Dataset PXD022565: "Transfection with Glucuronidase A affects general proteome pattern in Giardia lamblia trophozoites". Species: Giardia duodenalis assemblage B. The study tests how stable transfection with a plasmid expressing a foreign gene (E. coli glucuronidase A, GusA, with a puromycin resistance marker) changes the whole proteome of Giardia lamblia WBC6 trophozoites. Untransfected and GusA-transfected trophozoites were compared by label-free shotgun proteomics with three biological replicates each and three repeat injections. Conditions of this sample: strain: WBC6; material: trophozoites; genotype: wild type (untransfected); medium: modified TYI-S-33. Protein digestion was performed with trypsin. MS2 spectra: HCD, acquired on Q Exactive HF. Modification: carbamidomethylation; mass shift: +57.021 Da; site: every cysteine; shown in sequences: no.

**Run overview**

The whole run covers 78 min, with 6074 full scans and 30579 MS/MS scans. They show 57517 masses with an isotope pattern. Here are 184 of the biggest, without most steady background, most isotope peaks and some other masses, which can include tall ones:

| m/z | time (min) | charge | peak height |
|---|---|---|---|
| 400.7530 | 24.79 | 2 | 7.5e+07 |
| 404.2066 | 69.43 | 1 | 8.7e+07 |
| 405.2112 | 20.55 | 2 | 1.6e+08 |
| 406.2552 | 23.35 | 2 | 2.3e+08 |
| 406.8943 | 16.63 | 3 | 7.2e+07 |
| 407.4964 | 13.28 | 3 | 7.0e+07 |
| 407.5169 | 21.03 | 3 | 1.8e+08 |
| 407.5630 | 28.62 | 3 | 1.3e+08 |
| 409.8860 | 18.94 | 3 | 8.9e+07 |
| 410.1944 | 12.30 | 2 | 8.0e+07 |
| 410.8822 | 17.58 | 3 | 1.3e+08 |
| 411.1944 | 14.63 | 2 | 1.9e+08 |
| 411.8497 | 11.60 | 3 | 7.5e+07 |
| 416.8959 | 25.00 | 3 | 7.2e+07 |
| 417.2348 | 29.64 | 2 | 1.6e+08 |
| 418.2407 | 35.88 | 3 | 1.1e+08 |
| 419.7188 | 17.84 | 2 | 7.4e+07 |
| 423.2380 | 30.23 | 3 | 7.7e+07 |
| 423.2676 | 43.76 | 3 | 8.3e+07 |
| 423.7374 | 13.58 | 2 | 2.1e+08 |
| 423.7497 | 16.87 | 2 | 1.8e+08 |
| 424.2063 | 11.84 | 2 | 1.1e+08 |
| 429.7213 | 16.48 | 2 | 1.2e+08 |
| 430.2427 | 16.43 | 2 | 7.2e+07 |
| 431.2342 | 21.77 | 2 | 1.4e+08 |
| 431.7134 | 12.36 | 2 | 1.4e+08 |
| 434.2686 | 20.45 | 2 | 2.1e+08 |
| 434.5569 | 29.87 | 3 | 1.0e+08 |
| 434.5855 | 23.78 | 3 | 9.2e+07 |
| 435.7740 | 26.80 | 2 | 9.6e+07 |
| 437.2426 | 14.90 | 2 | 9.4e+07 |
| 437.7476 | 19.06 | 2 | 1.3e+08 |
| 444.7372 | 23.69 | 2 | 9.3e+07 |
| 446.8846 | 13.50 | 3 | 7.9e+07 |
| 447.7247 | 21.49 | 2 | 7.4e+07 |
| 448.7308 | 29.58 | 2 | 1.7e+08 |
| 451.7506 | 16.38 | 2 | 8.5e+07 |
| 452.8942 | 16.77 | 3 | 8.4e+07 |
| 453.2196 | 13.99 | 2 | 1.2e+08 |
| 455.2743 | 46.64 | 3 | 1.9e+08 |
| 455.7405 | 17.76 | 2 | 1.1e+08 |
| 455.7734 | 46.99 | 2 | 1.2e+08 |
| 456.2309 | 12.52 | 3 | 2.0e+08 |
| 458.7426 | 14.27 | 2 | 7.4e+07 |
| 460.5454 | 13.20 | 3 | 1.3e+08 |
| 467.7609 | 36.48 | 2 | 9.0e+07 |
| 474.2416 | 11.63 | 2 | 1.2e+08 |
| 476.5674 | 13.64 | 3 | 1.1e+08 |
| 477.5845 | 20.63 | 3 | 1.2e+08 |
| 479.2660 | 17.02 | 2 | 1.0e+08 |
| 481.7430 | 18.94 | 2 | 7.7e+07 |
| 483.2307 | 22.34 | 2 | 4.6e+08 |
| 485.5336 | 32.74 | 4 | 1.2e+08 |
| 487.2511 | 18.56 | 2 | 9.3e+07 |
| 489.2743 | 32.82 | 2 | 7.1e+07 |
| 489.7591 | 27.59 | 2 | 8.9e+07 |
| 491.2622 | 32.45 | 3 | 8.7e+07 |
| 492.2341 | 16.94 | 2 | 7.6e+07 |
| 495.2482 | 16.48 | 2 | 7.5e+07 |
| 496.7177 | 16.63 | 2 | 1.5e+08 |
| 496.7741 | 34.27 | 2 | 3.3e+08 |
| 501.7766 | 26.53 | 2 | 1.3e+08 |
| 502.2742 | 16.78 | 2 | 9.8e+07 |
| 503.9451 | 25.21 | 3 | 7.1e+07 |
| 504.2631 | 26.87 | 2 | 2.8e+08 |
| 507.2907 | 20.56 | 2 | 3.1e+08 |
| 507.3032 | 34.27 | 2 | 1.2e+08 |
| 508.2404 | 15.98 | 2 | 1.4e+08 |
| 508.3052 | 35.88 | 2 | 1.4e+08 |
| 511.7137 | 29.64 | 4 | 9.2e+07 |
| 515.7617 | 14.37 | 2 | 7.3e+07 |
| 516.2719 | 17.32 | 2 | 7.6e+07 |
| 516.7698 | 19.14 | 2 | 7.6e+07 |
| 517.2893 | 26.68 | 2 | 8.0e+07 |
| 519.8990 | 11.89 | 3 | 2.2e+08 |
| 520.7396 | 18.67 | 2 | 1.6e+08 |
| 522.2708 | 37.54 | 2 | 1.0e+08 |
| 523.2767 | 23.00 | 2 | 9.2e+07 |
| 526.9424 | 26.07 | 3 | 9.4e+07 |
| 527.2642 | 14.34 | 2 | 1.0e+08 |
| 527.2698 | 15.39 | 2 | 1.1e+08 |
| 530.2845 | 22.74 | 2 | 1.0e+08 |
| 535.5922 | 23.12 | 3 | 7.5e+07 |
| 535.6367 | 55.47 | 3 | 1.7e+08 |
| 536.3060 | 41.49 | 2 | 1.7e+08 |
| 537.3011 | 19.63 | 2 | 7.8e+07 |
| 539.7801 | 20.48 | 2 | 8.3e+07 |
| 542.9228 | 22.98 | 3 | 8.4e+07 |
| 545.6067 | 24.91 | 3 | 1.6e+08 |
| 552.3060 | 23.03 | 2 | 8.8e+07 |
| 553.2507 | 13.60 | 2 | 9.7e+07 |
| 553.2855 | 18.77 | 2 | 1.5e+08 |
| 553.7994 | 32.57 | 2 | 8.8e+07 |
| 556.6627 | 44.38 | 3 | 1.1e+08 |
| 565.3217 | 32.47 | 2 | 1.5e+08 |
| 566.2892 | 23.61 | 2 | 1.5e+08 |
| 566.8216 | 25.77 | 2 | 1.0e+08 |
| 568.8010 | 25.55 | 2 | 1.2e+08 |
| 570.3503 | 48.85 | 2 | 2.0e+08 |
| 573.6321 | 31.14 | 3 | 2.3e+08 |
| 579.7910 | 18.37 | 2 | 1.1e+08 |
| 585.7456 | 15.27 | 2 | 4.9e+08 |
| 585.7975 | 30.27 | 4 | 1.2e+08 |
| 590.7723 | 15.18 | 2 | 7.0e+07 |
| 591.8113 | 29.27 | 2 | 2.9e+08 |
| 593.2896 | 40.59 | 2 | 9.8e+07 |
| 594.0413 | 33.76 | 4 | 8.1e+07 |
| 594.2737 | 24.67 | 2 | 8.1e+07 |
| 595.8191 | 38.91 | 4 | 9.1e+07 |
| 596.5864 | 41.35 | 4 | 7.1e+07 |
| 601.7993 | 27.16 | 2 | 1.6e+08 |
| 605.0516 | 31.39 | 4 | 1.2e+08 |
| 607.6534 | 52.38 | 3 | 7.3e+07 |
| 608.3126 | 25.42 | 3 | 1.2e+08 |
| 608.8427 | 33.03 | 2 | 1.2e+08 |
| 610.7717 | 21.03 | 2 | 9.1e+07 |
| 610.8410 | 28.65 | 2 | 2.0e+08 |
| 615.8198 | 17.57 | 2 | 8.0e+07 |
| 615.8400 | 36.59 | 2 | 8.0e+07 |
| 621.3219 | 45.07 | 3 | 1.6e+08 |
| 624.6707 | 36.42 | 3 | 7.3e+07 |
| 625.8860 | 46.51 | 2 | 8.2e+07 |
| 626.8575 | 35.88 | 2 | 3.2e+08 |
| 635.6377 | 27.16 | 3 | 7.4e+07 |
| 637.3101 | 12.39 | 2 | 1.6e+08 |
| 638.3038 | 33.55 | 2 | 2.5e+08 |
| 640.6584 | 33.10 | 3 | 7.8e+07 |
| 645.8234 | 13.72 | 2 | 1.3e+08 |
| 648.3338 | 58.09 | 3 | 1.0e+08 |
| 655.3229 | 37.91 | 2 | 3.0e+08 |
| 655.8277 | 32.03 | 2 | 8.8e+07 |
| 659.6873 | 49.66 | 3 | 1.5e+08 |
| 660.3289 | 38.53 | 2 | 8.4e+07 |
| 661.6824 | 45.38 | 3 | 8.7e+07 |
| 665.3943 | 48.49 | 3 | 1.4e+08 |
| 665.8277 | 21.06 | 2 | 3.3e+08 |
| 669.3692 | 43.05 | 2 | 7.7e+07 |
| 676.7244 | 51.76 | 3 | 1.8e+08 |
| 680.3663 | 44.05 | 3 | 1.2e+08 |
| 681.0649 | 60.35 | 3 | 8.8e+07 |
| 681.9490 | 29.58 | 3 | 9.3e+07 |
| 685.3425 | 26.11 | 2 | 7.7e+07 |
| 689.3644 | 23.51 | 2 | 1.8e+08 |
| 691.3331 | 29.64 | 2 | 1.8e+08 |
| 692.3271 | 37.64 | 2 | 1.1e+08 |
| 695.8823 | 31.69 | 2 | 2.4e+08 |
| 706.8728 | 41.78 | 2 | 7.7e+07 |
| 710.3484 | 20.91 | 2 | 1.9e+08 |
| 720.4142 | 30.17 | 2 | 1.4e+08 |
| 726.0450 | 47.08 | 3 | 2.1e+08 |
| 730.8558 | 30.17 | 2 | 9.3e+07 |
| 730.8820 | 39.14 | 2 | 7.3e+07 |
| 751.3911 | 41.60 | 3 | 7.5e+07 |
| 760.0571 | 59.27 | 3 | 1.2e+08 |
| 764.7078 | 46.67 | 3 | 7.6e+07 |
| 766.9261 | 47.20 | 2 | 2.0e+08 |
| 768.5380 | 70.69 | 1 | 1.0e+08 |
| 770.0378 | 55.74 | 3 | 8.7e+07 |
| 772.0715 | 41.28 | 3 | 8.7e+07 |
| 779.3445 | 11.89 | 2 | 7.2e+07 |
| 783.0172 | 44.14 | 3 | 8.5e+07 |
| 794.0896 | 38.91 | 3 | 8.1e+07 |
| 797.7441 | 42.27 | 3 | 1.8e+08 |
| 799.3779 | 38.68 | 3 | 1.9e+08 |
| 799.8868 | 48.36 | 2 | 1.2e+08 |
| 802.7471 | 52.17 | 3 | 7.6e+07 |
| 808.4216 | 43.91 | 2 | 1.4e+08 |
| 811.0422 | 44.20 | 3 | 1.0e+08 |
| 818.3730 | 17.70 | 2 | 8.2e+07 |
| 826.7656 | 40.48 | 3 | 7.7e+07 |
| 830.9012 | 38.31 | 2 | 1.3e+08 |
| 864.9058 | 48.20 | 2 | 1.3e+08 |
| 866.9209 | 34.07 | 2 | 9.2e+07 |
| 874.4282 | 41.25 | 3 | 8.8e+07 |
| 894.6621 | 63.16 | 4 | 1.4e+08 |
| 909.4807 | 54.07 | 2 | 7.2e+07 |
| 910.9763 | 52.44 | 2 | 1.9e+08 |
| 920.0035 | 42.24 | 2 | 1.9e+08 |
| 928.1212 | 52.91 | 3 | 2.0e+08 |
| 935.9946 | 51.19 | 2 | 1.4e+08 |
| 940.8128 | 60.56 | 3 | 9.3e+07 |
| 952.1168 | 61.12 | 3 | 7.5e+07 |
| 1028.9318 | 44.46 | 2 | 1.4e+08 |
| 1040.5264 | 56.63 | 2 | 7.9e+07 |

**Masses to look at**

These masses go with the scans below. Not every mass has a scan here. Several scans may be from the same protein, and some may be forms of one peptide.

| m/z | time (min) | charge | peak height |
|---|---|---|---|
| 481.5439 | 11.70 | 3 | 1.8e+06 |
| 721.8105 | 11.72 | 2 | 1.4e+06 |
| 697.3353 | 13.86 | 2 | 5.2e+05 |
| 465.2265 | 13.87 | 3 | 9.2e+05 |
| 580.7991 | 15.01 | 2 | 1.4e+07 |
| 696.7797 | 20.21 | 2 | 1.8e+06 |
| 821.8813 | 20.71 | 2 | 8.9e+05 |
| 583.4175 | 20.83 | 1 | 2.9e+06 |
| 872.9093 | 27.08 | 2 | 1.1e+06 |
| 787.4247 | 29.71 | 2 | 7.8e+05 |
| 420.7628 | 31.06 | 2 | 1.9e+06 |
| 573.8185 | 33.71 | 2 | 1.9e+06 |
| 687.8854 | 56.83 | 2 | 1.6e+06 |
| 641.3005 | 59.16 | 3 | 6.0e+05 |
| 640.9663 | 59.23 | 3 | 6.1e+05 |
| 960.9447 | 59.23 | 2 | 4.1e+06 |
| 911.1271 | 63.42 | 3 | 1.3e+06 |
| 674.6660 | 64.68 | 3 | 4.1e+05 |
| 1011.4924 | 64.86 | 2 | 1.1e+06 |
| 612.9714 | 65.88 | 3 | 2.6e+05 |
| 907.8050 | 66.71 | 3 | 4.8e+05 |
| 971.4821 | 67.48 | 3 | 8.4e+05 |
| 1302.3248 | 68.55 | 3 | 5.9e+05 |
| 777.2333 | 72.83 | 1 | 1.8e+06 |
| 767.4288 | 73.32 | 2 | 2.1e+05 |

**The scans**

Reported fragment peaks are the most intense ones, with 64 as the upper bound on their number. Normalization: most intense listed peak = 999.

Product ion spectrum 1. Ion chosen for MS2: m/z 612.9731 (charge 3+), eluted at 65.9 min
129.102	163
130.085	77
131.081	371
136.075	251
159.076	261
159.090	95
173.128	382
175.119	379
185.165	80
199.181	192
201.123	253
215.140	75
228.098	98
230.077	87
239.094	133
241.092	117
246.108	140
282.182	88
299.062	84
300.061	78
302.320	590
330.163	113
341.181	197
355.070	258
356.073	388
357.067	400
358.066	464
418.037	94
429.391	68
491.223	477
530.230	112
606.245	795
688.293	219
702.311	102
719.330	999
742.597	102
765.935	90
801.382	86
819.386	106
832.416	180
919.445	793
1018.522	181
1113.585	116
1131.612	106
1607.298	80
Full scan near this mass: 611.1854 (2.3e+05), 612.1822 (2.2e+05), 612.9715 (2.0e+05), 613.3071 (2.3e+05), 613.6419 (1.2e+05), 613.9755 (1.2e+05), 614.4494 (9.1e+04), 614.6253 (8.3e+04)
Interpreted peaks:
y1+ +R	175.119
y4+ +NSD	491.223
y5+ +D	606.245
y6+ +I	719.330
y7+ +I	832.416
y8+ +S	919.445
y9+ +V	1018.522
y10+ +L	1131.612
b2+ +SA	159.076
b3+ +S	246.108
b8+	819.386
y6-NH3+	702.311
y10-H2O+	1113.585
b3-H2O+	228.098
b4-H2O+	341.181
b7-H2O+	688.293
b8-H2O+	801.382
a2+	131.081
internal SI-CO	173.128
internal SI	201.123
internal DN	230.077
internal SEL	330.163
Candidate: SASIMSELVSIIDNSDR (prob. 0.90)

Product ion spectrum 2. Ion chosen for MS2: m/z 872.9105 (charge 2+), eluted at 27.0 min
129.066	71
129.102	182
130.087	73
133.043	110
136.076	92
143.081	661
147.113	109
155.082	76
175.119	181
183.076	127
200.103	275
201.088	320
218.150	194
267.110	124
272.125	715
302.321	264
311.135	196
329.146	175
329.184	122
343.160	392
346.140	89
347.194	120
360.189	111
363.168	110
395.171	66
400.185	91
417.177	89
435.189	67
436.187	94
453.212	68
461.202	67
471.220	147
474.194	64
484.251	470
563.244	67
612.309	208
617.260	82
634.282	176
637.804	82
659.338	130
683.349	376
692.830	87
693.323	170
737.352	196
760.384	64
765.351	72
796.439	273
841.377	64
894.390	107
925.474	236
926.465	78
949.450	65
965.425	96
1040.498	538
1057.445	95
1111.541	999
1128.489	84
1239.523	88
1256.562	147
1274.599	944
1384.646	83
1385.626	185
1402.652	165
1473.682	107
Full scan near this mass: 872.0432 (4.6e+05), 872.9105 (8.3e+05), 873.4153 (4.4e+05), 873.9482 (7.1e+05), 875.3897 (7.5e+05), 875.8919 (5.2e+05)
Interpreted peaks:
y1+ +K	147.113
y2+ +A	218.150
y3+ +E	347.194
y4+ +H	484.251
y5+ +Q	612.309
y6+ +A	683.349
y7+ +L	796.439
y8+ +E	925.474
y9+ +D	1040.498
y10+ +A	1111.541
y11+ +Y	1274.599
y11++	637.804
y12+ +Q	1402.652
y13+ +A	1473.682
y13++	737.352
b2+ +AA	143.081
b3+ +E	272.125
b4+ +A	343.160
b5+ +Q	471.220
b6+ +Y	634.282
y1-H2O+	129.102
y1-NH3+	130.087
y3-H2O+	329.184
y12-H2O+	1384.646
y12-NH3+	1385.626
y12-H2O++	692.830
y12-NH3++	693.323
b5-H2O+	453.212
b6-NH3+	617.260
internal AE-H2O	183.076
internal AQ	200.103
internal AE	201.088
internal HE	267.110
internal EAQ-H2O	311.135
internal EAQ	329.146
internal AQY	363.168
internal AEAQ	400.185
immonium Y	136.076
Candidate: AAEAQYADELAQHEAK (prob. 0.99)

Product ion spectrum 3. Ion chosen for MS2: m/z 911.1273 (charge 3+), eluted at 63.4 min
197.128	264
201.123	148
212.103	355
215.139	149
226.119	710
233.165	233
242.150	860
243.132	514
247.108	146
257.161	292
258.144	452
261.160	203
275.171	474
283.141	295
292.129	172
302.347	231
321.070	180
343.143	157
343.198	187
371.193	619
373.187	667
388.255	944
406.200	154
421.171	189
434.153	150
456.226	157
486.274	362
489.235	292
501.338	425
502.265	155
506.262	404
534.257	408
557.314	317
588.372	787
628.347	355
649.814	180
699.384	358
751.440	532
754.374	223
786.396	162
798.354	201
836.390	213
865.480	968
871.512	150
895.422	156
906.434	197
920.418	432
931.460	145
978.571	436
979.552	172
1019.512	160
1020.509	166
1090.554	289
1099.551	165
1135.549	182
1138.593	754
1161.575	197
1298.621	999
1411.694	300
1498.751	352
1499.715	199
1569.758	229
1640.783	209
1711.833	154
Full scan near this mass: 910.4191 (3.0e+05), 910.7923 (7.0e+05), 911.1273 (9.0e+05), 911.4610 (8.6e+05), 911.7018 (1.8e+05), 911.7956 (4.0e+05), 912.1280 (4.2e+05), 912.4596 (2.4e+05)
Interpreted peaks:
y2+ +QK	275.171
y3+ +L	388.255
y4+ +I	501.338
y5+ +S	588.372
y6+ +Y	751.440
y7+ +N	865.480
y8+ +L	978.571
y9+ +C	1138.593
y10+ +C	1298.621
y10++	649.814
y11+ +L	1411.694
y12+ +S	1498.751
y13+ +A	1569.758
y14+ +A	1640.783
y15+ +A	1711.833
b3+ +GAL	242.150
b4+ +E	371.193
b5+ +Y	534.257
b8+ +PQF	906.434
b9+ +L	1019.512
b10+ +A	1090.554
b11+ +A	1161.575
y2-H2O+	257.161
y2-NH3+	258.144
a4+	343.198
a5+	506.262
internal SL	201.123
internal LE-CO	215.139
internal PQ	226.119
internal FL-CO	233.165
internal LE	243.132
internal FL	261.160
internal CC	321.070
internal PQF	373.187
internal LEY	406.200
internal LCC	434.153
internal PQFL	486.274
internal PQFLAA	628.347
b9+ M+1	1020.509
Candidate: GALEYPQFLAAASLCCLNYSILQK picked at isotope +1 (prob. 0.99)
From: Calcium-binding protein/ programmed cell death (QR46_2544, A0A132NTR6)

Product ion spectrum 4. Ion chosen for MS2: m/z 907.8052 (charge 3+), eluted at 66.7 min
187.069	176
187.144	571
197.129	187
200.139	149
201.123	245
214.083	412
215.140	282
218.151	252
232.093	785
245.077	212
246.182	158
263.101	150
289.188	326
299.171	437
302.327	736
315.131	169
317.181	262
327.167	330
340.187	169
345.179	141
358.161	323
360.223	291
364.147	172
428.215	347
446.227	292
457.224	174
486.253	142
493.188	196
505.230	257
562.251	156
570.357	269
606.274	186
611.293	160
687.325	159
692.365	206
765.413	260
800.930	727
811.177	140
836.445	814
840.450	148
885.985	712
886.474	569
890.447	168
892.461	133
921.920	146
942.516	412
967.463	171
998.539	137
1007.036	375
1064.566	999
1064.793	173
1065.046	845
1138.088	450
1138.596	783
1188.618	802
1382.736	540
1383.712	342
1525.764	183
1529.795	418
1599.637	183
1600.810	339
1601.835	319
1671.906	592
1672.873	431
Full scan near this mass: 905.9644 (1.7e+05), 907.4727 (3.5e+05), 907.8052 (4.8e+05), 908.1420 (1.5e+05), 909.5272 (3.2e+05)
Interpreted peaks:
y2+ +AK	218.151
y3+ +A	289.188
y4+ +A	360.223
y6+ +PI	570.357
y13+	1382.736
y14+ +F	1529.795
y14++	765.413
y15++ +A	800.930
y16+ +A	1671.906
y16++	836.445
y17++ +V	885.985
y18++ +L	942.516
y19++ +E	1007.036
y20++ +D	1064.566
y21++ +F	1138.088
y22++ +T	1188.618
b3+ +SGS	232.093
b4+ +I	345.179
b5+ +T	446.227
y2-H2O+	200.139
y2-NH3+	201.123
y19-NH3++	998.539
b3-H2O+	214.083
b4-H2O+	327.167
b5-H2O+	428.215
a4+	317.181
internal IT-CO	187.144
internal IT-H2O	197.129
internal IT	215.140
internal DE	245.077
internal FD	263.101
internal DEL	358.161
internal FDEL	505.230
y21++ M+1	1138.596
Candidate: SGSITFDELVAAFSTSSFRFPIAAAK picked at isotope +1 (prob. 0.99)
From: Calcium-binding protein/ programmed cell death (QR46_2544, A0A132NTR6)

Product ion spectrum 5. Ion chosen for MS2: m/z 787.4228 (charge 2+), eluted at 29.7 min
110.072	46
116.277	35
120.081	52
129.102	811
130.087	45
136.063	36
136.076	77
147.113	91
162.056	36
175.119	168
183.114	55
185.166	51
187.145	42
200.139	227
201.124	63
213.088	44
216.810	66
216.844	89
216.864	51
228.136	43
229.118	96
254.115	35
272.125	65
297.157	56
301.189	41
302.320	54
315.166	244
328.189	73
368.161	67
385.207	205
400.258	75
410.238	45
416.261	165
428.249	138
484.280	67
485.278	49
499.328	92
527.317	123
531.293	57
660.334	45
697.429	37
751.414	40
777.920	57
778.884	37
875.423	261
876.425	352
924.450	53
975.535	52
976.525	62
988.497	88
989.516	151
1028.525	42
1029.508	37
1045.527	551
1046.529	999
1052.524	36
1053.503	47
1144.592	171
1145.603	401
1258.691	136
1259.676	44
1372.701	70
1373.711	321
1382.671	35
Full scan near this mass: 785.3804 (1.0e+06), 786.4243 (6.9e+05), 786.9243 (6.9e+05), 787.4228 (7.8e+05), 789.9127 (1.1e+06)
Interpreted peaks:
y1+ +R	175.119
y3+ +LQ	416.261
y4+ +D	531.293
y5+ +E	660.334
y7+ +SQ	875.423
y8+ +L	988.497
y9+ +G	1045.527
y10+ +V	1144.592
y12+ +DL	1372.701
b2+ +AK	200.139
b3+ +D	315.166
b4+ +L	428.249
b5+ +V	527.317
b7+ +GL	697.429
b2-NH3+	183.114
b3-H2O+	297.157
b4-H2O+	410.238
a4+	400.258
p-NH3++	777.920
internal DLV	328.189
internal DLVG	385.207
y7+ M+1	876.425
y9+ M+1	1046.529
y10+ M+1	1145.603
y12+ M+1	1373.711
Candidate: AKDLVGLSQEDLQR picked at isotope +2 (prob. 0.99)

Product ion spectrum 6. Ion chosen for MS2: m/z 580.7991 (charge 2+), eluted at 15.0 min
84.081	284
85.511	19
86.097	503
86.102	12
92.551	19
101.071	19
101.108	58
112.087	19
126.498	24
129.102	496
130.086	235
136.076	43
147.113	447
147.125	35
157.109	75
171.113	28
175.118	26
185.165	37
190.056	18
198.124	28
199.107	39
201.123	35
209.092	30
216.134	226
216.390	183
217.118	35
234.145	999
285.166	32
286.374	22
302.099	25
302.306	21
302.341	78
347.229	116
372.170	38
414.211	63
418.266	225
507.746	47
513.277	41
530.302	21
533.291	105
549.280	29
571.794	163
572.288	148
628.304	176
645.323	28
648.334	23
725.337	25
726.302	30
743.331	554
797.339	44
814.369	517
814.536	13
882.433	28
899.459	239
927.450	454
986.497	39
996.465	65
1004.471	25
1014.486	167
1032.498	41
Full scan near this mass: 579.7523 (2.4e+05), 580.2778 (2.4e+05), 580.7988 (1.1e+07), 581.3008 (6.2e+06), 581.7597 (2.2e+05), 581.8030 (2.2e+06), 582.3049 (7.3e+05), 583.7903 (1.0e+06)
Interpreted peaks:
y1+ +K	147.113
y2+ +S	234.145
y3+ +L	347.229
y4+ +A	418.266
y5+ +D	533.291
b2+ +RQ	285.166
b3+ +E	414.211
b4+ +V	513.277
b5+ +D	628.304
b6+ +D	743.331
b6++	372.170
b7+ +A	814.369
b8+ +L	927.450
b9+ +S	1014.486
b9++	507.746
y1-H2O+	129.102
y1-NH3+	130.086
y2-H2O+	216.134
y2-NH3+	217.118
b6-NH3+	726.302
b7-NH3+	797.339
b9-H2O+	996.465
a8+	899.459
p-H2O++	571.794
p-NH3++	572.288
internal LS	201.123
internal DDA	302.099
immonium K-NH3	84.081
immonium L/I	86.097
immonium Q	101.071
immonium K	101.108
immonium R-NH3	112.087
Candidate: RQEVDDALSK (prob. 0.99)

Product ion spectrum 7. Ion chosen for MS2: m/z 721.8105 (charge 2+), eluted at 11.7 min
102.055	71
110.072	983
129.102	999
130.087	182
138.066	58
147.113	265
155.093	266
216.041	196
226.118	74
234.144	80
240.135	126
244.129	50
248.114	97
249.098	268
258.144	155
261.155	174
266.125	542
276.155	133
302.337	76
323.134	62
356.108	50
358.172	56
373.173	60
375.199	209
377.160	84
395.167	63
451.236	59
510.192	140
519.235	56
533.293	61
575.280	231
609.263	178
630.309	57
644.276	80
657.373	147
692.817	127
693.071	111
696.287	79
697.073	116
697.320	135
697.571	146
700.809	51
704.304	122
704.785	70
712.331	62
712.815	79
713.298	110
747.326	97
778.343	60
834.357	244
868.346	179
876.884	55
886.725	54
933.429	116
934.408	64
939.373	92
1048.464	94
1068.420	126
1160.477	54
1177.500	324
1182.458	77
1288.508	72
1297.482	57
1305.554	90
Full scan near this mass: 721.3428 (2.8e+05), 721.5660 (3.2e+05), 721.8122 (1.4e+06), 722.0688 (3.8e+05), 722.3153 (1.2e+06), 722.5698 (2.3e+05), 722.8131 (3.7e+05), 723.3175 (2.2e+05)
Interpreted peaks:
y1+ +K	147.113
y2+ +N	261.155
y3+ +N	375.199
y5+ +AE	575.280
y7+ +GD	747.326
y8+ +S	834.357
y9+ +V	933.429
y10+ +D	1048.464
y11+ +E	1177.500
y12+ +Q	1305.554
b2+ +HQ	266.125
b3+ +E	395.167
b4+ +D	510.192
b5+ +V	609.263
b6+ +S	696.287
b7++ +G	377.160
b8+ +D	868.346
b9+ +A	939.373
b10+ +E	1068.420
b11+ +N	1182.458
y1-H2O+	129.102
y1-NH3+	130.087
y2-NH3+	244.129
y3-NH3+	358.172
y11-NH3+	1160.477
y12-NH3+	1288.508
y12-H2O++	644.276
b2-H2O+	248.114
b2-NH3+	249.098
p-H2O++	712.815
p-NH3++	713.298
immonium E	102.055
immonium H	110.072
Candidate: HQEDVSGDAENNK (prob. 0.99)

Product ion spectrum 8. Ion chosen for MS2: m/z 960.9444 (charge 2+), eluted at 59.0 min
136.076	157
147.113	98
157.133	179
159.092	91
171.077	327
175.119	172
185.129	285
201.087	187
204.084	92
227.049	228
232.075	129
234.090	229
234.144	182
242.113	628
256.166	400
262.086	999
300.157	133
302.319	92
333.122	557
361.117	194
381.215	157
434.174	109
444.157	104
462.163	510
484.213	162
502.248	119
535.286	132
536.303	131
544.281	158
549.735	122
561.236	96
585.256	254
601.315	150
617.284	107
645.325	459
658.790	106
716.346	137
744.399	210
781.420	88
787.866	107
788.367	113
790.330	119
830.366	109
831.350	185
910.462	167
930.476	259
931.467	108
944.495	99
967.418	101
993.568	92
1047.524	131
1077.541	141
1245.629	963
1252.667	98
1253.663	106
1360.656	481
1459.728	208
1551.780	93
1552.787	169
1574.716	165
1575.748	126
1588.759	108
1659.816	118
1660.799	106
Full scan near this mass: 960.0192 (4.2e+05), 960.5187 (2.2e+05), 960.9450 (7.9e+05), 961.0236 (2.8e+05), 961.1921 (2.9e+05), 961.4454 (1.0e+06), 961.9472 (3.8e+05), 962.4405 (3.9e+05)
Interpreted peaks:
y1+ +K	147.113
y2+ +S	234.144
y3+ +F	381.215
y4+ +Y	544.281
y5+ +T	645.325
y6+ +V	744.399
y7+ +W	930.476
y8+ +F	1077.541
y10+ +PA	1245.629
y11+ +D	1360.656
y12+ +V	1459.728
y13+ +E	1588.759
y14+ +A	1659.816
b2+ +TC	262.086
b3+ +A	333.122
b4+ +E	462.163
b5+ +V	561.236
b4-H2O+	444.157
a2+	234.090
internal AE	201.087
internal CA	232.075
internal AEV	300.157
internal CAE	361.117
internal PAFW	502.248
internal PAFWV	601.315
immonium Y	136.076
immonium W	159.092
Candidate: TCAEVDPAFWVTYFSK (prob. 0.99)

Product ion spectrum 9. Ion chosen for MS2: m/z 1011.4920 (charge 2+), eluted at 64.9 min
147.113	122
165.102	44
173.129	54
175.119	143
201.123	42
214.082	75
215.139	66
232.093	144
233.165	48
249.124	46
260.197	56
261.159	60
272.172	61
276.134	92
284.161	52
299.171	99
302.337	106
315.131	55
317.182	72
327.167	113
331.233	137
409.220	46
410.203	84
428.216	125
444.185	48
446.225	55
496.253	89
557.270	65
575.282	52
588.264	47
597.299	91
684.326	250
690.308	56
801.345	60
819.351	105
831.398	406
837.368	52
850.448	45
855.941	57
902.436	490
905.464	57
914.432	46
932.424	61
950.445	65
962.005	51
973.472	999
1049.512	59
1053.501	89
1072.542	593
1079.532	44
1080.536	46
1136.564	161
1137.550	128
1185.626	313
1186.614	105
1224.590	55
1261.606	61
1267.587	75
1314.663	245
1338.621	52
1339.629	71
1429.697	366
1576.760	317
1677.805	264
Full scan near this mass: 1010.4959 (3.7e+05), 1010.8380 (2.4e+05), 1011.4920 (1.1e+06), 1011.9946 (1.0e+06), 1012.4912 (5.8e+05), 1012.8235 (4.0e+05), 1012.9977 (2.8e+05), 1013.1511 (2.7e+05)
Interpreted peaks:
y1+ +R	175.119
y3+ +SF	409.220
y4+ +S	496.253
y5+ +T	597.299
y6+ +S	684.326
y7+ +F	831.398
y8+ +A	902.436
y9+ +A	973.472
y10+ +V	1072.542
y11+ +L	1185.626
y12+ +E	1314.663
y13+ +D	1429.697
y14+ +F	1576.760
y15+ +T	1677.805
b3+ +SGS	232.093
b5+ +IT	446.225
b8+ +FDE	837.368
b9+ +L	950.445
b10+ +V	1049.512
b3-H2O+	214.082
b4-H2O+	327.167
b5-H2O+	428.216
b6-H2O+	575.282
b7-H2O+	690.308
b8-H2O+	819.351
internal SI-CO	173.129
internal SI	201.123
internal IT	215.139
internal TF	249.124
Candidate: SGSITFDELVAAFSTSSFR (prob. 0.99)
From: Calcium-binding protein/ programmed cell death (QR46_2544, A0A132NTR6)

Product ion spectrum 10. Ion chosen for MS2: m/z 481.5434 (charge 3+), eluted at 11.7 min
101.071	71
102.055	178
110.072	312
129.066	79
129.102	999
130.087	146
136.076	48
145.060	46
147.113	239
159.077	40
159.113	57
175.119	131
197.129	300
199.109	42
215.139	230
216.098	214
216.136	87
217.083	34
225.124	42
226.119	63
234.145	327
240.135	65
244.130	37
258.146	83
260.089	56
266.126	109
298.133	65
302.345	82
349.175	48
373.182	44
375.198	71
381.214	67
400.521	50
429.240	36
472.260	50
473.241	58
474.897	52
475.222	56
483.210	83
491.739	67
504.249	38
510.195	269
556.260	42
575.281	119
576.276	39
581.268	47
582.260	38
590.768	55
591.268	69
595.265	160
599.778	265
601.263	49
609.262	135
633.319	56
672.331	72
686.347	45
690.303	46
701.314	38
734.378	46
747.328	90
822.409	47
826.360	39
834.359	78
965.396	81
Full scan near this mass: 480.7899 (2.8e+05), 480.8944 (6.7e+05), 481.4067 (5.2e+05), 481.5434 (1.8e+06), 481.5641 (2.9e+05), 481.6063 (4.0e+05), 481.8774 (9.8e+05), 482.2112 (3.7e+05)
The same neutral mass as scan 7, at another charge and at about the same time. Shared peaks include scan 7's b2+, b4+, b5+, y1+, y3+, y5+, y7+ and y8+.
Interpreted peaks:
y1+ +K	147.113
y3+ +NN	375.198
y4+ +E	504.249
y5+ +A	575.281
y6+ +D	690.303
y7+ +G	747.328
y8+ +S	834.359
b2+ +HQ	266.126
b4+ +ED	510.195
b5+ +V	609.262
y1-H2O+	129.102
y1-NH3+	130.087
y2-NH3+	244.130
a5+	581.268
internal SGD	260.089
immonium Q	101.071
immonium E	102.055
immonium H	110.072
Candidate: HQEDVSGDAENNK (prob. 0.99)

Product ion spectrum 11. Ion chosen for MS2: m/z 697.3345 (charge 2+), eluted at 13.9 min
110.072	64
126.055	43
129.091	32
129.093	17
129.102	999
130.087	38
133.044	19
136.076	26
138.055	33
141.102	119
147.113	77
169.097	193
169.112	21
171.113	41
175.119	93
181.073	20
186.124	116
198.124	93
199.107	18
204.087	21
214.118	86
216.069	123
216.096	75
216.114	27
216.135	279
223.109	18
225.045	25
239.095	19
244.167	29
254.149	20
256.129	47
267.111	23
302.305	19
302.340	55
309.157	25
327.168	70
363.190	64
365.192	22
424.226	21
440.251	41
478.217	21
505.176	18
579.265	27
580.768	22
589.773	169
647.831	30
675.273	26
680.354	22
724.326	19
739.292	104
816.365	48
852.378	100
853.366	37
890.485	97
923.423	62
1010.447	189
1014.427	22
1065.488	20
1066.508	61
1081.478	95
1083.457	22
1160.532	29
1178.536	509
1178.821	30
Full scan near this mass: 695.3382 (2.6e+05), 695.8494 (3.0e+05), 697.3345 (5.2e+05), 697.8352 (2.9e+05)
Interpreted peaks:
y1+ +K	147.113
y3+ +SE	363.190
y4+ +D	478.217
y5+ +T	579.265
y6+ +C	739.292
y7+ +L	852.378
y8+ +A	923.423
y9+ +S	1010.447
y10+ +A	1081.478
y11+ +P	1178.536
y11++	589.773
b2+ +SK	216.135
y1-H2O+	129.102
y1-NH3+	130.087
y11-H2O+	1160.532
y11-H2O++	580.768
b2-H2O+	198.124
b2-NH3+	199.107
internal PAS	256.129
internal PASA	327.168
internal PASAL	440.251
immonium C(cam)	133.044
Candidate: SKPASALCTDSEK (prob. 0.99)

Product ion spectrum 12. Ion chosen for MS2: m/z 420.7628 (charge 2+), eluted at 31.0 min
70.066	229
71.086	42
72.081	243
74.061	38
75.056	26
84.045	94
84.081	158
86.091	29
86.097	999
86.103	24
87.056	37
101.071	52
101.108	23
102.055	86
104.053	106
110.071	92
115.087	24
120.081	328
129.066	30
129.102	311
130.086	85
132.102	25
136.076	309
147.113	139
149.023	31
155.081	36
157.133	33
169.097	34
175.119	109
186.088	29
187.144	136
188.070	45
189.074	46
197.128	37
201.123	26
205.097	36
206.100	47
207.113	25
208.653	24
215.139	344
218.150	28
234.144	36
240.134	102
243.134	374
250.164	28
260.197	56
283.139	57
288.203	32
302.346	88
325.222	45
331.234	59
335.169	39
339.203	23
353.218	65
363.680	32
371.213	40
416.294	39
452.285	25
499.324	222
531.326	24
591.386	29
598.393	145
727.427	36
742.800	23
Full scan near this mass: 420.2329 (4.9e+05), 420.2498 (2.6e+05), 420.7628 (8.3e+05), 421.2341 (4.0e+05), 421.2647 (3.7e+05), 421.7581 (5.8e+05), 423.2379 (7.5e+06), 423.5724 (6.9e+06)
Interpreted peaks:
y1+ +K	147.113
y2+ +A	218.150
y6+	598.393
y7+ +E	727.427
b2+ +LE	243.134
y1-H2O+	129.102
y1-NH3+	130.086
y2-NH3+	201.123
a2+	215.139
internal PA	169.097
immonium P	70.066
immonium V	72.081
immonium E-H2O	84.045
immonium K-NH3	84.081
immonium L/I	86.097
immonium K	101.108
immonium E	102.055
Candidate: LEAVLPAK (prob. 0.35)
From: Metal-dependent hydrolase (QR46_0701, A0A132NYX7), if the peptide is right

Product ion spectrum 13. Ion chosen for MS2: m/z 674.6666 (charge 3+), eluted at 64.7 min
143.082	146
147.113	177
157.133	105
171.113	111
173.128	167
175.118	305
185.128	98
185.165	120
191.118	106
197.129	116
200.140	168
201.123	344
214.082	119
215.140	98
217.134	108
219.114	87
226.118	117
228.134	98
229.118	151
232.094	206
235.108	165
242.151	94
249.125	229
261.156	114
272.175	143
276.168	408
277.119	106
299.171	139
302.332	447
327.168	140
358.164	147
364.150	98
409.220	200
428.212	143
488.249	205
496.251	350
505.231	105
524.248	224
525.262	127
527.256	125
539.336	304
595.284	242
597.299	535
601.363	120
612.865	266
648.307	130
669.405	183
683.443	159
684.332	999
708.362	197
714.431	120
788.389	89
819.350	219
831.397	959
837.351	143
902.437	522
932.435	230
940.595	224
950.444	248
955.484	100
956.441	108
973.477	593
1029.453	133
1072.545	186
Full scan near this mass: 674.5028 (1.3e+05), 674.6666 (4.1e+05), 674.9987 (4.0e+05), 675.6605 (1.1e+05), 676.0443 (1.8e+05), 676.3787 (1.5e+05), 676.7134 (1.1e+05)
Same neutral mass as scan 9, in a different charge state and at about the same time. Shared peaks include scan 9's y3+, y4+, y5+, y6+, y7+, y8+, y9+ and y10+.
Interpreted peaks:
y1+ +R	175.118
y3+ +SF	409.220
y4+ +S	496.251
y5+ +T	597.299
y6+ +S	684.332
y7+ +F	831.397
y8+ +A	902.437
y9+ +A	973.477
y10+ +V	1072.545
b3+ +SGS	232.094
b8+	837.351
b9+ +L	950.444
y9-NH3+	956.441
b3-H2O+	214.082
b4-H2O+	327.168
b5-H2O+	428.212
b8-H2O+	819.350
b9-H2O+	932.435
internal AA	143.082
internal VA	171.113
internal SI-CO	173.128
internal AF-CO	191.118
internal IT-H2O	197.129
internal SI	201.123
internal IT	215.140
internal AF	219.114
internal FS	235.108
internal VAA	242.151
internal TF	249.125
internal DEL	358.164
internal TFD	364.150
internal FDEL	505.231
Candidate: SGSITFDELVAAFSTSSFR (prob. 0.99)
From: Calcium-binding protein/ programmed cell death (QR46_2544, A0A132NTR6)

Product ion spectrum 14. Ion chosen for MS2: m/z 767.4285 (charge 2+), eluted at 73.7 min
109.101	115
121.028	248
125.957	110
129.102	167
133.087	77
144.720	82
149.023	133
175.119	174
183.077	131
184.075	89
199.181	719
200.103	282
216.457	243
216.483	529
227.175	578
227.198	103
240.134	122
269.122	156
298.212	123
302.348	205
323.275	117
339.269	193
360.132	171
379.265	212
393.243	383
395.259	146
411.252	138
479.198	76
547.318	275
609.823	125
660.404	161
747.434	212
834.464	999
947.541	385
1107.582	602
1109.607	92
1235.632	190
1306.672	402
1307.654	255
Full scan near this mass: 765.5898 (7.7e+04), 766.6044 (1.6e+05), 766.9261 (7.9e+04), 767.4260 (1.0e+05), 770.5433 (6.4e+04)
Interpreted peaks: -
Candidate: no peptide assigned

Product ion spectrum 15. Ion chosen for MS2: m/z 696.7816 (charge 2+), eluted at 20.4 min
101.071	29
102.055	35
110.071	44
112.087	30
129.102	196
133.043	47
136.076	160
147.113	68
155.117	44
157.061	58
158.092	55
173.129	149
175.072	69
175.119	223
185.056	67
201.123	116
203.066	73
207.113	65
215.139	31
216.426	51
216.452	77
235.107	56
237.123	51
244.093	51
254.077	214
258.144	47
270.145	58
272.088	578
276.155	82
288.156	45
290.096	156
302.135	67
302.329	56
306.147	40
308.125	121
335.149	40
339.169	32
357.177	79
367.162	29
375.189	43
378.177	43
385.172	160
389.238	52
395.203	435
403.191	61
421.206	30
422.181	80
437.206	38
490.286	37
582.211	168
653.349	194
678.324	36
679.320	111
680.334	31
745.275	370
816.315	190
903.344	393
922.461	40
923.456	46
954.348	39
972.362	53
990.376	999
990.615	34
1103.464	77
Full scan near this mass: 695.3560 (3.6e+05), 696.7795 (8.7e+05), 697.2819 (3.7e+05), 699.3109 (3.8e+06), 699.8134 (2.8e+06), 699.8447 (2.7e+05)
Interpreted peaks:
y1+ +R	175.119
y2+ +C	335.149
y3+ +S	422.181
y4+ +C	582.211
y5+ +Y	745.275
y6+ +A	816.315
y7+ +S	903.344
y8+ +S	990.376
y9+ +I	1103.464
b2+ +DS	203.066
b3+ +S	290.096
y1-NH3+	158.092
y8-H2O+	972.362
b2-H2O+	185.056
b3-H2O+	272.088
b4-H2O+	385.172
a2+	175.072
internal SI-CO	173.129
internal SI	201.123
internal AY-CO	207.113
internal AY	235.107
internal SSI-H2O	270.145
internal SSI	288.156
internal SSIS	375.189
immonium R-NH3	112.087
immonium C(cam)	133.043
immonium Y	136.076
Candidate: DSSISSAYCSCR (prob. 0.99)

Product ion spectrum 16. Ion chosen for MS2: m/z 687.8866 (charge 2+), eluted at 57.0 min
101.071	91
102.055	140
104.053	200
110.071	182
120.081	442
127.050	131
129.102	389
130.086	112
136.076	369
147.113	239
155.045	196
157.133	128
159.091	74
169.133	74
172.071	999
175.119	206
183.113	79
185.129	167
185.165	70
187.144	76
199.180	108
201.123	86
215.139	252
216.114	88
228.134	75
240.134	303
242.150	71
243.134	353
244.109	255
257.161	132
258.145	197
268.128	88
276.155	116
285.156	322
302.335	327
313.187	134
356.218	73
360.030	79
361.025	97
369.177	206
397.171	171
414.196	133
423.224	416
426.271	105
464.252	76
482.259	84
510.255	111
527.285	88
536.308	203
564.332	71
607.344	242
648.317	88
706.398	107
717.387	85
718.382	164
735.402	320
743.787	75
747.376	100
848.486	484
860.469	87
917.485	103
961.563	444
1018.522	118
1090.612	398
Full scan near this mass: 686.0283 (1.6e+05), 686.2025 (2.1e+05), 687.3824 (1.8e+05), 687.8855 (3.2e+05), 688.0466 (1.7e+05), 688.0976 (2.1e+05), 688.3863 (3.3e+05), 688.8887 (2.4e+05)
Interpreted peaks:
y1+ +K	147.113
y2+ +E	276.155
y3+ +F	423.224
y4+ +L	536.308
y5+ +A	607.344
y6+ +Q	735.402
y7+ +I	848.486
y8+ +L	961.563
y9+ +E	1090.612
b2+ +GN	172.071
b3+ +L	285.156
b4+ +E	414.196
b5+ +L	527.285
y1-H2O+	129.102
y1-NH3+	130.086
y2-H2O+	258.145
y6-H2O+	717.387
y6-NH3+	718.382
b2-NH3+	155.045
b3-NH3+	268.128
b4-NH3+	397.171
b5-NH3+	510.255
a3+	257.161
internal AL-CO	157.133
internal AL	185.129
internal LE-CO	215.139
internal NL	228.134
internal IQ	242.150
internal LE	243.134
internal IQA	313.187
internal LEL	356.218
internal LIQA	426.271
immonium Q	101.071
immonium E	102.055
immonium F	120.081
Candidate: GNLELIQALFEK (prob. 0.99)
From: Ankyrin repeat protein (QR46_4177, A0A132NQ14)

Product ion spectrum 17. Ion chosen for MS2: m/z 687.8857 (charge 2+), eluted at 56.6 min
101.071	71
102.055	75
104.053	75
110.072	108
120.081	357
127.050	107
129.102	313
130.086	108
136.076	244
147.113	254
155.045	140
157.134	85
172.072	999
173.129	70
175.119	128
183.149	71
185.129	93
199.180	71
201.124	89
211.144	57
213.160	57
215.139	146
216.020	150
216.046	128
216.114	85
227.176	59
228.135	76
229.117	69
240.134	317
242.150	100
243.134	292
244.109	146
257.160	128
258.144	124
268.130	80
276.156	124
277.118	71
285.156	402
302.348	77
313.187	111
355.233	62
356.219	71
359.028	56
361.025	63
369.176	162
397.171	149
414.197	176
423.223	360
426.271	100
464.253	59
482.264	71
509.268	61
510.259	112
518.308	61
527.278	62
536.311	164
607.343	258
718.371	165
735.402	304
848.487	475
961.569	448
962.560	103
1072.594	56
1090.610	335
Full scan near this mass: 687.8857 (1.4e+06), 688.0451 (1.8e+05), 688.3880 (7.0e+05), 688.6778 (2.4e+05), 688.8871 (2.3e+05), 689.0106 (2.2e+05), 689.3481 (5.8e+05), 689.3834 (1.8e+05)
The same precursor as scan 16 and at about the same time. Recurring here: that scan's y2+, y3+, y4+, y5+, y6+, y7+, y8+ and y9+.
Interpreted peaks:
y1+ +K	147.113
y2+ +E	276.156
y3+ +F	423.223
y4+ +L	536.311
y5+ +A	607.343
y6+ +Q	735.402
y7+ +I	848.487
y8+ +L	961.569
y9+ +E	1090.610
b2+ +GN	172.072
b3+ +L	285.156
b4+ +E	414.197
b5+ +L	527.278
y1-H2O+	129.102
y1-NH3+	130.086
y2-H2O+	258.144
y6-NH3+	718.371
y9-H2O+	1072.594
b2-NH3+	155.045
b3-NH3+	268.130
b4-NH3+	397.171
b5-H2O+	509.268
b5-NH3+	510.259
a3+	257.160
internal AL-CO	157.134
internal AL	185.129
internal LI-CO	199.180
internal LE-CO	215.139
internal LI	227.176
internal NL	228.135
internal IQ	242.150
internal LE	243.134
internal FE	277.118
internal IQA	313.187
internal LIQ	355.233
internal LEL	356.219
internal LIQA	426.271
immonium Q	101.071
immonium E	102.055
immonium F	120.081
Candidate: GNLELIQALFEK (prob. 0.99)
From: Ankyrin repeat protein (QR46_4177, A0A132NQ14)

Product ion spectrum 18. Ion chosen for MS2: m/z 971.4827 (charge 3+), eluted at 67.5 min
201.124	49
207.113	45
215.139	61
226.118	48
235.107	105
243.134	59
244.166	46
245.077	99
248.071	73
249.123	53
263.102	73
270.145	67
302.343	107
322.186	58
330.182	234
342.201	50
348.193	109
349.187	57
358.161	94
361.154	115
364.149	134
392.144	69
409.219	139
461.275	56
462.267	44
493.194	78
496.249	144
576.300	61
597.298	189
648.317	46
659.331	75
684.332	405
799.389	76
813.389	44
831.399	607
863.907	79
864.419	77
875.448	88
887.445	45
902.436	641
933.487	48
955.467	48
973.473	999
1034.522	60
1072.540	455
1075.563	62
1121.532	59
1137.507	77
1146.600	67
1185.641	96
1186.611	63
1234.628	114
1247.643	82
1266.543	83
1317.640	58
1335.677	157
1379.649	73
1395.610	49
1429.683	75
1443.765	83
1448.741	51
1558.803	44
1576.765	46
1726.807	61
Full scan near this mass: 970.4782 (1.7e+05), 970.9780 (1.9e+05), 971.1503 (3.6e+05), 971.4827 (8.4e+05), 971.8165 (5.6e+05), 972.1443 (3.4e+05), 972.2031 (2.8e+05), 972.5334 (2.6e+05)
Interpreted peaks:
y2+ +FR	322.186
y3+ +S	409.219
y4+ +S	496.249
y5+ +T	597.298
y6+ +S	684.332
y7+ +F	831.399
y8+ +A	902.436
y9+ +A	973.473
y10+ +V	1072.540
y13+ +DEL	1429.683
y14+ +F	1576.765
b2+ +FS	235.107
b3+ +L	348.193
b4+ +L	461.275
b5+ +D	576.300
b10+	1034.522
b11+ +S	1121.532
b12+ +I	1234.628
b13+ +T	1335.677
b15++ +FD	799.389
b16+ +E	1726.807
b16++	863.907
y7-H2O+	813.389
y9-H2O+	955.467
y16-NH3++	887.445
b3-H2O+	330.182
b13-H2O++	659.331
a2+	207.113
internal SL	201.124
internal IT	215.139
internal EL	243.134
internal DE	245.077
internal TF	249.123
internal FD	263.102
internal LLD	342.201
internal DEL	358.161
internal TFD	364.149
internal FDE	392.144
internal TFDE	493.194
Candidate: FSLLDADKSGSITFDELVAAFSTSSFR picked at isotope +1 (prob. 0.99)
From: Calcium-binding protein/ programmed cell death (QR46_2544, A0A132NTR6)

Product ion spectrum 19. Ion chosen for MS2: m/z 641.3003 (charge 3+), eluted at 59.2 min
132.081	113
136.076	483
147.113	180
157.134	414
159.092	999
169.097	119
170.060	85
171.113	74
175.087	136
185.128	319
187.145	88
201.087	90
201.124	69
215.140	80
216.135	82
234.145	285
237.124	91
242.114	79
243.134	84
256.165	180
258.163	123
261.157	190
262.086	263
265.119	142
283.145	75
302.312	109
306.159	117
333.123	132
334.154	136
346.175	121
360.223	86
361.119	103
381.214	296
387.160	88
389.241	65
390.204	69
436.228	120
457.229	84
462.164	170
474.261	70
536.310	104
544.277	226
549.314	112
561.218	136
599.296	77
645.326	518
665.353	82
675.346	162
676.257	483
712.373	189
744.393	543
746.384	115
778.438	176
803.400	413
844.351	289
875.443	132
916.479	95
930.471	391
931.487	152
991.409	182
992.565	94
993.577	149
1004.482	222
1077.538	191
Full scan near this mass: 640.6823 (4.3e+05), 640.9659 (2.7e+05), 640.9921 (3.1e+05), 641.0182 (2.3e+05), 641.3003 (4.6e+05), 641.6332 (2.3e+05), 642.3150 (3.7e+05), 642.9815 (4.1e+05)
Interpreted peaks:
y1+ +K	147.113
y2+ +S	234.145
y3+ +F	381.214
y4+ +Y	544.277
y5+ +T	645.326
y6+ +V	744.393
y7+ +W	930.471
y8+ +F	1077.538
b2+ +TC	262.086
b3+ +A	333.123
b4+ +E	462.164
b6+ +VD	676.257
b8+ +PA	844.351
y2-H2O+	216.135
y7-NH3++	457.229
internal PA	169.097
internal AE	201.087
internal VT	201.124
internal TY-CO	237.124
internal TY	265.119
internal FW-CO	306.159
internal FW	334.154
internal CAE	361.119
immonium Y	136.076
immonium W	159.092
Candidate: TCAEVDPAFWVTYFSK picked at isotope +1 (prob. 0.99)

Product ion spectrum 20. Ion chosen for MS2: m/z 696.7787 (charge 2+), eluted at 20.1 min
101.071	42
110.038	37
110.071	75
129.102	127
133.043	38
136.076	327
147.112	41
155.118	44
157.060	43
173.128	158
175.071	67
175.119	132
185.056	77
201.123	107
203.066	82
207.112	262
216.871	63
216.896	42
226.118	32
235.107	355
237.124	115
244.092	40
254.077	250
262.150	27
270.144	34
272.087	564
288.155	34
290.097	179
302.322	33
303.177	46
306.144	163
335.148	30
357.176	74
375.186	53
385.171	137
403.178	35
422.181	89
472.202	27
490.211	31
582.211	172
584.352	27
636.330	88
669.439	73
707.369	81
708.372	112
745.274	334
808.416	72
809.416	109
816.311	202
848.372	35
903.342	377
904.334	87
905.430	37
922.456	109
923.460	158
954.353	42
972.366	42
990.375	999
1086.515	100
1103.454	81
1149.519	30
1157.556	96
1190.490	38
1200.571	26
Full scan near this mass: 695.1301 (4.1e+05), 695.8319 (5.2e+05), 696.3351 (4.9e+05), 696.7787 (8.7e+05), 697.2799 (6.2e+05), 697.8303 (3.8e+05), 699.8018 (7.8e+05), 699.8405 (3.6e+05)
The same precursor as scan 15 and at about the same time. The peaks in common include that scan's y2+, y3+, y4+, y5+, y6+, y7+, y8+ and y9+.
Interpreted peaks:
y1+ +R	175.119
y2+ +C	335.148
y3+ +S	422.181
y4+ +C	582.211
y5+ +Y	745.274
y6+ +A	816.311
y7+ +S	903.342
y8+ +S	990.375
y9+ +I	1103.454
y10+ +S	1190.490
b2+ +DS	203.066
b3+ +S	290.097
b4+ +I	403.178
b5+ +S	490.211
y8-H2O+	972.366
b2-H2O+	185.056
b3-H2O+	272.087
b4-H2O+	385.171
b5-H2O+	472.202
a2+	175.071
a4+	375.186
internal SI-CO	173.128
internal SI	201.123
internal SSI-H2O	270.144
internal SSI	288.155
immonium C(cam)	133.043
immonium Y	136.076
Candidate: DSSISSAYCSCR (prob. 0.99)
Looks chimeric with: YAAYNTASTSVSR (2+, m/z 695.83): b2+ 235.107, y2+ 262.150, b3+ 306.144, y6+ 636.330, y7+ 707.369, y8+ 808.416, y9+ 922.456

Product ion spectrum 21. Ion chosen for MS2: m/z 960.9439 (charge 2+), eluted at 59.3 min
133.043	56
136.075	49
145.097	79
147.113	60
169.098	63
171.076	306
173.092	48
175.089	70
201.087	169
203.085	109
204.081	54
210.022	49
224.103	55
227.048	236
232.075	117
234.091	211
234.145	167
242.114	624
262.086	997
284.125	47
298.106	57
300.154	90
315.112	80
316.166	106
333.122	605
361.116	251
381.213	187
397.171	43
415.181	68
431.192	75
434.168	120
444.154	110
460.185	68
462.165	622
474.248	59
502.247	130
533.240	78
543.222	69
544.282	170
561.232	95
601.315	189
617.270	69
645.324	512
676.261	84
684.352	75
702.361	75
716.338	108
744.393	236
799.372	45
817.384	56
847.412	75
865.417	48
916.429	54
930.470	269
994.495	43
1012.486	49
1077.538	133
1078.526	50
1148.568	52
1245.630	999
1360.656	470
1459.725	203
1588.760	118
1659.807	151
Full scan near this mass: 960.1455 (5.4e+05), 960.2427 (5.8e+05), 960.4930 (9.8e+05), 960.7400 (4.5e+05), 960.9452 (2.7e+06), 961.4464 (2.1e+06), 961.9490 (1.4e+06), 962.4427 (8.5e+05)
Same precursor as scan 8 and at about the same time. Recurring here: scan 8's y6+, y7+, y8+, y10+, y11+, y12+, y13+ and y14+.
Interpreted peaks:
y1+ +K	147.113
y2+ +S	234.145
y3+ +F	381.213
y4+ +Y	544.282
y5+ +T	645.324
y6+ +V	744.393
y7+ +W	930.470
y8+ +F	1077.538
y9+ +A	1148.568
y10+ +P	1245.630
y11+ +D	1360.656
y12+ +V	1459.725
y13+ +E	1588.760
y14+ +A	1659.807
b2+ +TC	262.086
b3+ +A	333.122
b4+ +E	462.165
b5+ +V	561.232
b6+ +D	676.261
b3-H2O+	315.112
b4-H2O+	444.154
b5-H2O+	543.222
a2+	234.091
a4+	434.168
a5+	533.240
internal PA	169.098
internal AE-CO	173.092
internal AE	201.087
internal CA-CO	204.081
internal CA	232.075
internal DPA	284.125
internal AEV	300.154
internal PAF	316.166
internal CAE	361.116
internal AEVD	415.181
internal DPAF	431.192
internal CAEV	460.185
internal PAFW	502.247
internal PAFWV	601.315
internal PAFWVT	702.361
immonium C(cam)	133.043
immonium Y	136.075
Candidate: TCAEVDPAFWVTYFSK (prob. 0.99)

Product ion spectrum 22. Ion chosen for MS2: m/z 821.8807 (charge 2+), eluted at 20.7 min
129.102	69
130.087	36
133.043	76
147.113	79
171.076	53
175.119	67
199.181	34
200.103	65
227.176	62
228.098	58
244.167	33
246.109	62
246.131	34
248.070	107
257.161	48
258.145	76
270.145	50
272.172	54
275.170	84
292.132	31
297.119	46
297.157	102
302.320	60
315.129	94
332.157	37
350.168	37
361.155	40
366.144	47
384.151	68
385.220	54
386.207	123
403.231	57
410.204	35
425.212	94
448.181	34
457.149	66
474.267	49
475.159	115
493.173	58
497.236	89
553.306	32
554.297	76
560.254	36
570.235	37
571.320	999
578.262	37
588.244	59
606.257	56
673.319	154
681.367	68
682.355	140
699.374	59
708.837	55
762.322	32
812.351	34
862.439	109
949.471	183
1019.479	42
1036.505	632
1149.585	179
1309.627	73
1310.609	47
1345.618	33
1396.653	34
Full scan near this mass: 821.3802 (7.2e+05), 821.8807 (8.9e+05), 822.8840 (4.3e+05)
Interpreted peaks:
y1+ +K	147.113
y2+ +Q	275.170
y3+ +Q	403.231
y4+ +A	474.267
y5+ +P	571.320
y6+ +Q	699.374
y7+ +Y	862.439
y8+ +S	949.471
y9+ +S	1036.505
y10+ +I	1149.585
y11+ +C	1309.627
y12+ +S	1396.653
b3+ +SGT	246.109
b5+ +SC	493.173
b6+ +I	606.257
y1-H2O+	129.102
y1-NH3+	130.087
y2-H2O+	257.161
y2-NH3+	258.145
y3-H2O+	385.220
y3-NH3+	386.207
y5-NH3+	554.297
y6-NH3+	682.355
y9-NH3+	1019.479
b3-H2O+	228.098
b4-H2O+	315.129
b5-H2O+	475.159
b6-H2O+	588.244
b8-H2O+	762.322
a6+	578.262
internal AQ	200.103
internal SC	248.070
internal YQ	292.132
internal QPA	297.157
internal SCI	361.155
internal QPAQ	425.212
immonium C(cam)	133.043
Candidate: SGTSCISSYQPAQQK picked at isotope +1 (prob. 0.99)

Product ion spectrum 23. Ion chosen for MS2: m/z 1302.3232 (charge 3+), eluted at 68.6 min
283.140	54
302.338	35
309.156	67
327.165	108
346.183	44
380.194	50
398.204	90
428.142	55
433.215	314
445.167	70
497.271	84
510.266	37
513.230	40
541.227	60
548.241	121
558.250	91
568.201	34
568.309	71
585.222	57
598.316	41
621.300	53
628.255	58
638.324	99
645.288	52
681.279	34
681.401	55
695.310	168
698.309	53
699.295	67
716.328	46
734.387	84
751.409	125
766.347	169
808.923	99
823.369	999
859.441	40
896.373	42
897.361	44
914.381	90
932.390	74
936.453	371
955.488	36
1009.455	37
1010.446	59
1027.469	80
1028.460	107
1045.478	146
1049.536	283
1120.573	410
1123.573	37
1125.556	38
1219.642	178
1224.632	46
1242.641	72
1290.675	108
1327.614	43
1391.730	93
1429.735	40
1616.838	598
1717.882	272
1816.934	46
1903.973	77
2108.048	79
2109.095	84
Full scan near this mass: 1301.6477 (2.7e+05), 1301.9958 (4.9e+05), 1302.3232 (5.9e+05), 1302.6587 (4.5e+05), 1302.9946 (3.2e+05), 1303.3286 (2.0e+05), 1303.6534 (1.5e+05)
Interpreted peaks:
y3+ +GNR	346.183
y4+ +S	433.215
y5+ +D	548.241
y6+ +F	695.310
y7+ +A	766.347
y8+ +G	823.369
y9+ +I	936.453
y10+ +L	1049.536
y11+ +A	1120.573
y12+ +V	1219.642
y13+ +A	1290.675
y14+ +T	1391.730
y16+ +PQ	1616.838
y16++	808.923
y17+ +T	1717.882
y17++	859.441
y19+ +SV	1903.973
y28++	1429.735
b5+	445.167
b6+ +L	558.250
b7+ +S	645.288
b10+ +ASE	932.390
b11+ +L	1045.478
b14+ +PNA	1327.614
b5-NH3+	428.142
b6-NH3+	541.227
b7-NH3+	628.255
b8-H2O+	698.309
b8-NH3+	699.295
b10-H2O+	914.381
b11-H2O+	1027.469
b11-NH3+	1028.460
internal PNA	283.140
internal TPQ-H2O	309.156
internal TPQ	327.165
internal PQTA	398.204
internal PQTAV	497.271
internal PNALN	510.266
internal PQTAVA	568.309
internal PNALNQ	638.324
Candidate: DNSGALSASELPNALNQIGFSVTPQTAVALIGAFDSGNR picked at isotope +2 (prob. 0.95)
From: Calcium-binding protein/ programmed cell death (QR46_2544, A0A132NTR6)

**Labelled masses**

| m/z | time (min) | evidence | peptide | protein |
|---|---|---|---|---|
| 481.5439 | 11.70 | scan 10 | HQEDVSGDAENNK | - |
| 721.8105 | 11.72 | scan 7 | HQEDVSGDAENNK | - |
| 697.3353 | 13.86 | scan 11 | SKPASALCTDSEK | - |
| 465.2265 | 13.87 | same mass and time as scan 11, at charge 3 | SKPASALCTDSEK | - |
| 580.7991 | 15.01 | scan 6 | RQEVDDALSK | - |
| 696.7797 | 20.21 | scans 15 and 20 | DSSISSAYCSCR | - |
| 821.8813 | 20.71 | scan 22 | SGTSCISSYQPAQQK picked at isotope +1 | - |
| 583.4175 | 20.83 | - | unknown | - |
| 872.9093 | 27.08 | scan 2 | AAEAQYADELAQHEAK | - |
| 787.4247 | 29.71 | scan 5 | AKDLVGLSQEDLQR picked at isotope +2 | - |
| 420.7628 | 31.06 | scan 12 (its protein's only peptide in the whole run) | LEAVLPAK (only a guess) | Metal-dependent hydrolase (A0A132NYX7), if the peptide is right (rests on one peptide) |
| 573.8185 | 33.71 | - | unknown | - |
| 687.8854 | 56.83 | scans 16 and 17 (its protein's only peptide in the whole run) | GNLELIQALFEK | Ankyrin repeat protein (A0A132NQ14) (rests on one peptide) |
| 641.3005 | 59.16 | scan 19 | TCAEVDPAFWVTYFSK picked at isotope +1 | - |
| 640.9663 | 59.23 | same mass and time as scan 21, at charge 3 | TCAEVDPAFWVTYFSK | - |
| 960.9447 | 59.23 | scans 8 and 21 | TCAEVDPAFWVTYFSK | - |
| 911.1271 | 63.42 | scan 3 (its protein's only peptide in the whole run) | GALEYPQFLAAASLCCLNYSILQK picked at isotope +1 | Calcium-binding protein/ programmed cell death (A0A132NTR6) (rests on one peptide) |
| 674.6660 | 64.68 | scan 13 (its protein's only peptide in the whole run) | SGSITFDELVAAFSTSSFR | Calcium-binding protein/ programmed cell death (A0A132NTR6) (rests on one peptide) |
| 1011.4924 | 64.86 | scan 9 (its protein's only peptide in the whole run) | SGSITFDELVAAFSTSSFR | Calcium-binding protein/ programmed cell death (A0A132NTR6) (rests on one peptide) |
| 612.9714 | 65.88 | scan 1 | SASIMSELVSIIDNSDR | - |
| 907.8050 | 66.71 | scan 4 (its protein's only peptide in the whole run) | SGSITFDELVAAFSTSSFRFPIAAAK picked at isotope +1 | Calcium-binding protein/ programmed cell death (A0A132NTR6) (rests on one peptide) |
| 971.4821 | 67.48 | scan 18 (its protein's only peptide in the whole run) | FSLLDADKSGSITFDELVAAFSTSSFR picked at isotope +1 | Calcium-binding protein/ programmed cell death (A0A132NTR6) (rests on one peptide) |
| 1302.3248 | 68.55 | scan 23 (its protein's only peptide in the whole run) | DNSGALSASELPNALNQIGFSVTPQTAVALIGAFDSGNR picked at isotope +2 | Calcium-binding protein/ programmed cell death (A0A132NTR6) (rests on one peptide) |
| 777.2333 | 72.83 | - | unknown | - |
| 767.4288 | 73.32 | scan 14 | unknown | - |

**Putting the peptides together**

- Scans 3, 4, 9, 13, 18 and 23: 5 peptides of Calcium-binding protein/ programmed cell death (QR46_2544, A0A132NTR6). These scans cover residues 24-57 and 94-156 of its 180 residues.